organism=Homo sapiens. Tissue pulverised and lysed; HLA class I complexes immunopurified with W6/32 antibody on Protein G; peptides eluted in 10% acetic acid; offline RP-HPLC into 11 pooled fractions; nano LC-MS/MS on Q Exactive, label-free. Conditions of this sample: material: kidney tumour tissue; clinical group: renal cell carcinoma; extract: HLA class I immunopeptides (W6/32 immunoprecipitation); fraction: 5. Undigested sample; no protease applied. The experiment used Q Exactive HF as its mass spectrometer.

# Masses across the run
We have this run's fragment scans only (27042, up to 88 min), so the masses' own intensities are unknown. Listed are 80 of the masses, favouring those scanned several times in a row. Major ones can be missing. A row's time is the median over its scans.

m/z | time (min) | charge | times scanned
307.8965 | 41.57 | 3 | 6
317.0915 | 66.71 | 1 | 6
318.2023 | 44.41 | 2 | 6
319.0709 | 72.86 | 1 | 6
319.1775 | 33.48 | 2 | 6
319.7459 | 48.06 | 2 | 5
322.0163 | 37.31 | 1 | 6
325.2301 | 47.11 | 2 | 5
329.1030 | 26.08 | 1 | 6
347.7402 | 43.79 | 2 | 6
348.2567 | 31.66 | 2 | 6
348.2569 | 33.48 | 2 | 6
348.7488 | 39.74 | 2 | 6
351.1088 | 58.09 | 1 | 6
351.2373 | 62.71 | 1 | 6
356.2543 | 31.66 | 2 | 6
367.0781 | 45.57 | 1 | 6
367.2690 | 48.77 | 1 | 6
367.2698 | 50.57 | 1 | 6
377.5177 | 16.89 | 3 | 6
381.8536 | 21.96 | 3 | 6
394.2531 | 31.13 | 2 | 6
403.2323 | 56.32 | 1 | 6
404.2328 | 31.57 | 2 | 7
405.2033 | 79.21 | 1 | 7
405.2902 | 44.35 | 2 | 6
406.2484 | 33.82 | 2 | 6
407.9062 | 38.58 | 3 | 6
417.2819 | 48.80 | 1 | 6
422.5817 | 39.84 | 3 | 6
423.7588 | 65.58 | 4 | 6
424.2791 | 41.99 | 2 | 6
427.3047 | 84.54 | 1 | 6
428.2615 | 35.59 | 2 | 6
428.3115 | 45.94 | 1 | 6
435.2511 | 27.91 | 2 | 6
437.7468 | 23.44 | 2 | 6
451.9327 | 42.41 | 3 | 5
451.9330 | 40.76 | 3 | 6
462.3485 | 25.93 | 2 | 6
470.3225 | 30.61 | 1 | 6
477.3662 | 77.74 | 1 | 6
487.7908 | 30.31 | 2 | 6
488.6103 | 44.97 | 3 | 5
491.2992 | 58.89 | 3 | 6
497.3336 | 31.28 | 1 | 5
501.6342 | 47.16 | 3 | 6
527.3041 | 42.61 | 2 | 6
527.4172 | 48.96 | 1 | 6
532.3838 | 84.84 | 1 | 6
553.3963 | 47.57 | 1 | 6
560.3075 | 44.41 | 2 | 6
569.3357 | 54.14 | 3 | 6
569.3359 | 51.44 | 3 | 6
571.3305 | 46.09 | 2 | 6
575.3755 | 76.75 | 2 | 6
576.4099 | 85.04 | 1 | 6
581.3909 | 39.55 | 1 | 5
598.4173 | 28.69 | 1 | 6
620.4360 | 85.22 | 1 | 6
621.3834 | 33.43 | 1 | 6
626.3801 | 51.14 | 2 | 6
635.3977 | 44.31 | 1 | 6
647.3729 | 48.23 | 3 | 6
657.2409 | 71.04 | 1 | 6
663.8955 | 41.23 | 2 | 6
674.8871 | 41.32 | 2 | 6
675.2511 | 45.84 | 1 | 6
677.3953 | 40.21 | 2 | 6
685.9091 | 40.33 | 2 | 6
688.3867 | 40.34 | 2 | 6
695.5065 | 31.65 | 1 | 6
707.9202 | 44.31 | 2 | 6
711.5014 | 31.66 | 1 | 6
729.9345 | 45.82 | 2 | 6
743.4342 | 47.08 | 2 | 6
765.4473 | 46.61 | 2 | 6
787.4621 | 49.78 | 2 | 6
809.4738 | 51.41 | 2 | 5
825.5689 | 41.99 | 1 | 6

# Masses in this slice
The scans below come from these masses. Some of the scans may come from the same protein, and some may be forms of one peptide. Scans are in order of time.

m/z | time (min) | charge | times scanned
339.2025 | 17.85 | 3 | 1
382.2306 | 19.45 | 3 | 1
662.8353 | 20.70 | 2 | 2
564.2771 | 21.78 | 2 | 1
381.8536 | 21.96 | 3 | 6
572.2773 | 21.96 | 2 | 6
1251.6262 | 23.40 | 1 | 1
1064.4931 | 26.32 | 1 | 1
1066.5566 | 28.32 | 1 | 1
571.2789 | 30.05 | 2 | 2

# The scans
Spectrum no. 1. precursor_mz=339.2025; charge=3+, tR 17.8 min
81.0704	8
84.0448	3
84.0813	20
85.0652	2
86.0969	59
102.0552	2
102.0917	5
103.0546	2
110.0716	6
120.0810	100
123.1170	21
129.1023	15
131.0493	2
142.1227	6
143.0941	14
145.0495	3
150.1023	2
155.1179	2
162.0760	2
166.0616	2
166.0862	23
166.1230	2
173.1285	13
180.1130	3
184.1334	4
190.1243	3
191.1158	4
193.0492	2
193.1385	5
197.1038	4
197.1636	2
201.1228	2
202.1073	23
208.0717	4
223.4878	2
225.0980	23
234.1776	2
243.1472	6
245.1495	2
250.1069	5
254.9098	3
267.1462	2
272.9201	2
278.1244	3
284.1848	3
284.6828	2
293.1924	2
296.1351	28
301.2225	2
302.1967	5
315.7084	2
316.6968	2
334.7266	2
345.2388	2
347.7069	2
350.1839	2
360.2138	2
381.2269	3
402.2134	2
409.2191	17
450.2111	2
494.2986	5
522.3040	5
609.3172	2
Proposed peptides: {"SHALIKSLF": "confident"}
Annotation:
| m/z | ion |
|---|---|
| 120.0810 | F immonium |
| 86.0969 | L/I immonium |
| 296.1351 | b3 |
| 225.0980 | b2 |
| 166.0862 | y1 |
| 84.0813 | K-NH3 immonium |
| 409.2191 | b4 |
| 173.1285 | internal-SL-CO |
| 110.0716 | H immonium |
| 494.2986 | y4 |
| 522.3040 | b5 |
| 197.1038 | a2 |
| 381.2269 | a4 |
| 278.1244 | b3-H2O |
| 201.1228 | internal-SL |
| 316.6968 | b6-H2O^2 |
| 360.2138 | b7-H2O^2 |

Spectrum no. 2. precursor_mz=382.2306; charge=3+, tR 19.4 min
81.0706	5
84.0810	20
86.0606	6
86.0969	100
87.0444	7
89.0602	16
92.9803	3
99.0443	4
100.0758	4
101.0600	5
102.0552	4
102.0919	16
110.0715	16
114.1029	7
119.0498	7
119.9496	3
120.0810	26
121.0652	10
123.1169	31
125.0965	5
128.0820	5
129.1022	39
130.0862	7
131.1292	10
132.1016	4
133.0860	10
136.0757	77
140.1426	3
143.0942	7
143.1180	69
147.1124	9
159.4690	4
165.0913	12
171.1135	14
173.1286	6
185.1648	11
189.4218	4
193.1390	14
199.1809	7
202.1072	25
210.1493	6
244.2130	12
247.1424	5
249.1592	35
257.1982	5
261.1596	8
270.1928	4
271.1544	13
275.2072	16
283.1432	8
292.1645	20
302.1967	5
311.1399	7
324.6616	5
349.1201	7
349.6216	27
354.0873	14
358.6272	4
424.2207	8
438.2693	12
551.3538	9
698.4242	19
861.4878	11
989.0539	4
Proposed peptides: {"AVLYFLYKK": "confident"}
Annotation:
| m/z | ion |
|---|---|
| 86.0969 | L/I immonium |
| 136.0757 | Y immonium |
| 143.1180 | a2 |
| 129.1022 | y1-H2O |
| 120.0810 | F immonium |
| 292.1645 | internal-YK |
| 84.0810 | K-NH3 immonium |
| 698.4242 | y5 |
| 275.2072 | y2 |
| 171.1135 | b2 |
| 438.2693 | y3 |
| 861.4878 | y6 |
| 551.3538 | y4 |
| 147.1124 | y1 |
| 424.2207 | internal-LYF |
| 283.1432 | internal-YF-CO |
| 261.1596 | internal-FL |
| 311.1399 | internal-YF |
| 130.0862 | y1-NH3 |
| 257.1982 | y2-H2O |

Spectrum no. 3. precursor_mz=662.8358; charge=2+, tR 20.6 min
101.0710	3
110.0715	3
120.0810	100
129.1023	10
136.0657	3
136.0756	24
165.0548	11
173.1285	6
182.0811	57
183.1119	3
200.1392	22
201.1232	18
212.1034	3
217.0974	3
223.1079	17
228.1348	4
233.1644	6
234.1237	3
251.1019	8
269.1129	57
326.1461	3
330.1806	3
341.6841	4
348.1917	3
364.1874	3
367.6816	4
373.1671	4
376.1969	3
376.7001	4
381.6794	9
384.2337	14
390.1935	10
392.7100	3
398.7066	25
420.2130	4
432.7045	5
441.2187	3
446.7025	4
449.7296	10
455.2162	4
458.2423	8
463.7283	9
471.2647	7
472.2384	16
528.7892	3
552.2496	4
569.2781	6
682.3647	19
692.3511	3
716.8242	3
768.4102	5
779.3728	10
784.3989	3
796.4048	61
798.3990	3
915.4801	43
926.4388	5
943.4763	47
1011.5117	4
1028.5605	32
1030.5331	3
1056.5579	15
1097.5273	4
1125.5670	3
Proposed peptides: {"NLRSPNNFLSY": "confident"}
Annotation:
| m/z | ion |
|---|---|
| 120.0810 | F immonium |
| 796.4048 | b7 |
| 182.0811 | y1 |
| 269.1129 | y2 |
| 943.4763 | b8 |
| 915.4801 | a8 |
| 1028.5605 | a9 |
| 398.7066 | b7^2 |
| 136.0756 | Y immonium |
| 200.1392 | a2 |
| 682.3647 | b6 |
| 201.1232 | internal-LS |
| 472.2384 | b8^2 |
| 1056.5579 | b9 |
| 384.2337 | b3 |
| 779.3728 | b7-NH3 |
| 390.1935 | b7-NH3^2 |
| 463.7283 | b8-NH3^2 |
| 251.1019 | y2-H2O |
| 471.2647 | b4 |
| 173.1285 | internal-LS-CO |
| 926.4388 | b8-NH3 |
| 768.4102 | a7 |
| 341.6841 | b6^2 |
| 228.1348 | b2 |
| 1097.5273 | y9 |
| 183.1119 | internal-LS-H2O |
| 1125.5670 | b10-H2O |
| 330.1806 | internal-FLS-H2O |
| 326.1461 | internal-PNN |
| 528.7892 | b9^2 |
| 212.1034 | internal-PN |
| 348.1917 | internal-FLS |
| 364.1874 | y3-H2O |

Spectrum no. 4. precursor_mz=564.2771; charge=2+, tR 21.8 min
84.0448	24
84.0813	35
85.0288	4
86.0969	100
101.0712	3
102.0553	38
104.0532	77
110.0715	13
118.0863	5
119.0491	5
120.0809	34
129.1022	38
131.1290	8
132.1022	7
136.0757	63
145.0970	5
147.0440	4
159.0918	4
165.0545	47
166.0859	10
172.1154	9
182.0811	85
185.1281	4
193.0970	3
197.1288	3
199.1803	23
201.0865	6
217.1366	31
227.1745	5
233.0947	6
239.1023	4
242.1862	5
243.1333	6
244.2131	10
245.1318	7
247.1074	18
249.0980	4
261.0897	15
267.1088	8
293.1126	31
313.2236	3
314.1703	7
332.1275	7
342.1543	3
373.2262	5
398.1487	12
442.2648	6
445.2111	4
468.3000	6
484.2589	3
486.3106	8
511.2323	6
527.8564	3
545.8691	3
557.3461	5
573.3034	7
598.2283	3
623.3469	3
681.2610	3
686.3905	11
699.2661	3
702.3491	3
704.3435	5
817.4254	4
Proposed peptides: {"MLKIAEMEY": "confident"}
Annotation:
| m/z | ion |
|---|---|
| 86.0969 | L/I immonium |
| 182.0811 | y1 |
| 104.0532 | M immonium |
| 136.0757 | Y immonium |
| 102.0553 | E immonium |
| 84.0813 | K-NH3 immonium |
| 293.1126 | y2-H2O |
| 217.1366 | a2 |
| 84.0448 | E-H2O immonium |
| 261.0897 | internal-EM |
| 686.3905 | b6 |
| 486.3106 | b4 |
| 314.1703 | internal-IAE |
| 332.1275 | internal-AEM |
| 245.1318 | b2 |
| 233.0947 | internal-EM-CO |
| 201.0865 | internal-AE |
| 442.2648 | internal-KIAE |
| 468.3000 | b4-H2O |
| 242.1862 | internal-LK |
| 373.2262 | b3 |
| 557.3461 | b5 |
| 445.2111 | internal-IAEM |
| 817.4254 | b7 |
| 185.1281 | internal-IA |
| 313.2236 | internal-KIA |

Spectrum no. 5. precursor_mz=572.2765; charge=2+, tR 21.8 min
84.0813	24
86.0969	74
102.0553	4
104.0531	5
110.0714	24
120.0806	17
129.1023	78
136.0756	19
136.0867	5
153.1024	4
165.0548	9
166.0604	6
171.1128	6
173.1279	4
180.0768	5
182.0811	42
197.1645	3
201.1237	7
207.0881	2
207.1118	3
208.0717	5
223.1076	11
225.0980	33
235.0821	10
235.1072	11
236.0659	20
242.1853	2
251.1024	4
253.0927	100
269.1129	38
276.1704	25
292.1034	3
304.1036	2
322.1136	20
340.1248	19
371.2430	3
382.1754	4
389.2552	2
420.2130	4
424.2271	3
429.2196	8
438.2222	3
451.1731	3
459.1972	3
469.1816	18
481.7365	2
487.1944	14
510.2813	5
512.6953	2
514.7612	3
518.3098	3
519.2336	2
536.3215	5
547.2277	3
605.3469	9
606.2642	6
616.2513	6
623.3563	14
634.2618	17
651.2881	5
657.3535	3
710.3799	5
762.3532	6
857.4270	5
Proposed peptides: {"DHSFFKISY": "confident"}
Annotation:
| m/z | ion |
|---|---|
| 253.0927 | b2 |
| 86.0969 | L/I immonium |
| 182.0811 | y1 |
| 269.1129 | y2 |
| 225.0980 | a2 |
| 276.1704 | internal-FK |
| 84.0813 | K-NH3 immonium |
| 110.0714 | H immonium |
| 322.1136 | b3-H2O |
| 340.1248 | b3 |
| 136.0756 | Y immonium |
| 469.1816 | b4-H2O |
| 120.0806 | F immonium |
| 634.2618 | b5 |
| 487.1944 | b4 |
| 235.1072 | internal-SF |
| 235.0821 | b2-H2O |
| 429.2196 | b7-H2O^2 |
| 201.1237 | internal-IS |
| 606.2642 | a5 |
| 616.2513 | b5-H2O |
| 762.3532 | b6 |
| 857.4270 | b7-H2O |
| 536.3215 | internal-FFKI |
| 382.1754 | internal-SFF |
| 173.1279 | internal-IS-CO |
| 251.1024 | y2-H2O |
| 207.1118 | internal-SF-CO |
| 438.2222 | b7^2 |
| 459.1972 | a4 |
| 657.3535 | y5 |
| 514.7612 | y8^2 |
| 519.2336 | internal-HSFF |
| 242.1853 | internal-KI |
| 481.7365 | b8^2 |
| 389.2552 | internal-FKI |

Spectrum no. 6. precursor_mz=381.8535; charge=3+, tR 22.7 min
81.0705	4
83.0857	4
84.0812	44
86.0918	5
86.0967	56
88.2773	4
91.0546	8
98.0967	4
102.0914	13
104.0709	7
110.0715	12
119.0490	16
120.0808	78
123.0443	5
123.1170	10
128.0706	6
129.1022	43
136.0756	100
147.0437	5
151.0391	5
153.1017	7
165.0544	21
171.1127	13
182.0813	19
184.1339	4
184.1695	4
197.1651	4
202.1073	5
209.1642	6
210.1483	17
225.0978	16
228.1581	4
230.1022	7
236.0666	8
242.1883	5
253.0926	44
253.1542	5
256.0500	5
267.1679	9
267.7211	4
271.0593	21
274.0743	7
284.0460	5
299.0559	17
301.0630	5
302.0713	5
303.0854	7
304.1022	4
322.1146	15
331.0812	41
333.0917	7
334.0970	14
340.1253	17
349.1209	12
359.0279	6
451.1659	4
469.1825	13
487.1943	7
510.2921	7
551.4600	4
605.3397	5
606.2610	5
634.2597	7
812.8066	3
Same neutral mass as scan 5, at another charge. The peaks in common include that scan's b2, b3, b4, b5 and y1.
Proposed peptides: {"DHSFFKISY": "confident"}
Annotation:
| m/z | ion |
|---|---|
| 136.0756 | Y immonium |
| 120.0808 | F immonium |
| 86.0967 | L/I immonium |
| 253.0926 | b2 |
| 84.0812 | K-NH3 immonium |
| 182.0813 | y1 |
| 340.1253 | b3 |
| 225.0978 | a2 |
| 322.1146 | b3-H2O |
| 469.1825 | b4-H2O |
| 110.0715 | H immonium |
| 487.1943 | b4 |
| 634.2597 | b5 |
| 510.2921 | y4 |
| 242.1883 | internal-KI |

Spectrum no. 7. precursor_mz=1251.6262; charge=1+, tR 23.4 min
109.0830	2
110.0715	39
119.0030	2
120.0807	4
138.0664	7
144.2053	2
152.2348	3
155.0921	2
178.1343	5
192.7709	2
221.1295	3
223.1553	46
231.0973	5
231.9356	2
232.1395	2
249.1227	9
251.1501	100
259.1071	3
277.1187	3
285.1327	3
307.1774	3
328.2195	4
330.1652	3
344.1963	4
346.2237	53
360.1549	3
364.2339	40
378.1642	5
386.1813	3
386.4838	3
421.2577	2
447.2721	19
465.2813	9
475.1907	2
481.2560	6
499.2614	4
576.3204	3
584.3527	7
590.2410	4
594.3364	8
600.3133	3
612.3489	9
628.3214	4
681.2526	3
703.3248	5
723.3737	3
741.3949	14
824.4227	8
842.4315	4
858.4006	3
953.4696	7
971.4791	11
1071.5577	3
Proposed peptides: {"HLITFETEVY": "confident"}
Annotation:
| m/z | ion |
|---|---|
| 251.1501 | b2 |
| 223.1553 | a2 |
| 364.2339 | b3 |
| 110.0715 | H immonium |
| 741.3949 | b6 |
| 971.4791 | b8 |
| 612.3489 | b5 |
| 465.2813 | b4 |
| 249.1227 | internal-TF |
| 594.3364 | b5-H2O |
| 824.4227 | b7-H2O |
| 584.3527 | a5 |
| 953.4696 | b8-H2O |
| 378.1642 | internal-TFE |
| 231.0973 | internal-ET |
| 120.0807 | F immonium |
| 842.4315 | b7 |
| 277.1187 | internal-FE |
| 330.1652 | internal-TEV |
| 221.1295 | internal-TF-CO |
| 360.1549 | internal-TFE-H2O |
| 259.1071 | internal-FE-H2O |

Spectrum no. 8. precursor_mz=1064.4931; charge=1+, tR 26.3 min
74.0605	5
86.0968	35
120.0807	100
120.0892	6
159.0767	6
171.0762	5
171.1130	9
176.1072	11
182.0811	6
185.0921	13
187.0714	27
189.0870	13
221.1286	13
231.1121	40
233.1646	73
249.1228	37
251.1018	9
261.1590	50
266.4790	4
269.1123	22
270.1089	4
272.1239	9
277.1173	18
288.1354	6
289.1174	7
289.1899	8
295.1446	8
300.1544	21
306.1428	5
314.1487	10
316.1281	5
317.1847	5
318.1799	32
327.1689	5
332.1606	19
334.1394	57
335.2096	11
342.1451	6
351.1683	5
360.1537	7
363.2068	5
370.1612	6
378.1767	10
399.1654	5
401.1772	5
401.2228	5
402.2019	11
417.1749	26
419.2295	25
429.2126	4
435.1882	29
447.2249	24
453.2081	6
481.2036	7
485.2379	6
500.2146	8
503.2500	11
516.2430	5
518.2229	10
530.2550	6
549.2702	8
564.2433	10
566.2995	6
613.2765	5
Proposed peptides: {"FIGEFTTSY": "confident"}
Annotation:
| m/z | ion |
|---|---|
| 120.0807 | F immonium |
| 233.1646 | a2 |
| 334.1394 | internal-GEF |
| 261.1590 | b2 |
| 86.0968 | L/I immonium |
| 318.1799 | b3 |
| 435.1882 | internal-GEFT |
| 419.2295 | a4 |
| 447.2249 | b4 |
| 269.1123 | y2 |
| 300.1544 | internal-IGE |
| 251.1018 | y2-H2O |
| 370.1612 | y3 |
| 182.0811 | y1 |
| 74.0605 | T immonium |
| 316.1281 | internal-GEF-H2O |
| 429.2126 | b4-H2O |

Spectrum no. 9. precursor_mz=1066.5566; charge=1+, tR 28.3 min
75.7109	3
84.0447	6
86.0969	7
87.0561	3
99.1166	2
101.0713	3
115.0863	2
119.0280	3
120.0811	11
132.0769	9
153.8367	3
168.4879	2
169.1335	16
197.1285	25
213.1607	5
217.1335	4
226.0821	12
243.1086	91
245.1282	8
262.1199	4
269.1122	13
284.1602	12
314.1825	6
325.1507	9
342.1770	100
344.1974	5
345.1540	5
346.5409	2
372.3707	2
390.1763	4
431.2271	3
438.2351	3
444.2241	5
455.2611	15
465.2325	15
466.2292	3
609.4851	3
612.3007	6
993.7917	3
Proposed peptides: {"NQVIFPVSY": "confident"}
Annotation:
| m/z | ion |
|---|---|
| 342.1770 | b3 |
| 243.1086 | b2 |
| 197.1285 | internal-PV |
| 169.1335 | internal-PV-CO |
| 455.2611 | b4 |
| 465.2325 | y4 |
| 269.1122 | y2 |
| 284.1602 | internal-PVS |
| 120.0811 | F immonium |
| 245.1282 | internal-FP |
| 86.0969 | L/I immonium |
| 612.3007 | y5 |
| 84.0447 | Q-NH3 immonium |
| 314.1825 | a3 |
| 213.1607 | internal-VI |
| 344.1974 | internal-FPV |
| 217.1335 | internal-FP-CO |
| 87.0561 | a1 |
| 101.0713 | Q immonium |
| 438.2351 | b4-NH3 |
| 431.2271 | internal-FPVS |

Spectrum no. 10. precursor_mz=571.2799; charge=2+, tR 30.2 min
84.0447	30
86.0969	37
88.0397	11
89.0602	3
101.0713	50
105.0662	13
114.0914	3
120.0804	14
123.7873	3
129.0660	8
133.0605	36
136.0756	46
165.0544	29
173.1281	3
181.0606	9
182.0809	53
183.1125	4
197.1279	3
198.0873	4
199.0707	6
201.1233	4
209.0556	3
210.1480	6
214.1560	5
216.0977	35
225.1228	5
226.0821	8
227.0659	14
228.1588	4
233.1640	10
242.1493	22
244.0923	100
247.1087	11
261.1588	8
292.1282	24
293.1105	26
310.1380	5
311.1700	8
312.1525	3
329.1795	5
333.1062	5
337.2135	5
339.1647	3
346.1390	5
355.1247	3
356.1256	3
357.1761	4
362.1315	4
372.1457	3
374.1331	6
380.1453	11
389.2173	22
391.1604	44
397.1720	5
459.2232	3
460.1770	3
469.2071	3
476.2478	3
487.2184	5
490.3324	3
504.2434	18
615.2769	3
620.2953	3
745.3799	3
Proposed peptides: {"DQFLQLSQY": "confident"}
Annotation:
| m/z | ion |
|---|---|
| 244.0923 | b2 |
| 182.0809 | y1 |
| 101.0713 | Q immonium |
| 136.0756 | Y immonium |
| 391.1604 | b3 |
| 86.0969 | L/I immonium |
| 216.0977 | a2 |
| 84.0447 | Q-NH3 immonium |
| 293.1105 | y2-NH3 |
| 292.1282 | y2-H2O |
| 242.1493 | internal-LQ |
| 389.2173 | internal-QFL |
| 504.2434 | b4 |
| 227.0659 | b2-NH3 |
| 120.0804 | F immonium |
| 88.0397 | a1 |
| 380.1453 | y3-NH3 |
| 233.1640 | internal-FL-CO |
| 261.1588 | internal-FL |
| 226.0821 | b2-H2O |
| 311.1700 | internal-QLS-H2O |
| 374.1331 | b3-NH3 |
| 310.1380 | y2 |
| 214.1560 | internal-LQ-CO |
| 329.1795 | internal-QLS |
| 397.1720 | y3 |
| 487.2184 | b4-NH3 |
| 183.1125 | internal-LS-H2O |
| 201.1233 | internal-LS |
| 745.3799 | b6 |
| 476.2478 | a4 |
| 173.1281 | internal-LS-CO |
| 620.2953 | y5-H2O |
| 615.2769 | b5-NH3 |

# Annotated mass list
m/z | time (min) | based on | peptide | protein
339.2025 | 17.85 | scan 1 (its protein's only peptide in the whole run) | SHALIKSLF | MYO1B (rests on one peptide)
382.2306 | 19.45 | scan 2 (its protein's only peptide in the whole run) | AVLYFLYKK | MCAM (rests on one peptide)
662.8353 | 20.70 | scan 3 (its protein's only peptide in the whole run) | NLRSPNNFLSY | CCND1 (rests on one peptide)
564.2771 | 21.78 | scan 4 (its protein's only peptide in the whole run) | MLKIAEMEY | BYSL (rests on one peptide)
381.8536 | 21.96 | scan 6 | DHSFFKISY | HLA-DQA1 (or a close relative)
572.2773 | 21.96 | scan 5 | DHSFFKISY | HLA-DQA1 (or a close relative)
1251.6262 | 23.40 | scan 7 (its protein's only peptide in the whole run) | HLITFETEVY | STAT3 (rests on one peptide)
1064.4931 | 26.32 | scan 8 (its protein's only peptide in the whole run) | FIGEFTTSY | CPNE5 (or a close relative) (rests on one peptide)
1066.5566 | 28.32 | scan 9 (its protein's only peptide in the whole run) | NQVIFPVSY | NAA50 (rests on one peptide)
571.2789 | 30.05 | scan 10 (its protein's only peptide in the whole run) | DQFLQLSQY | H6PD (rests on one peptide)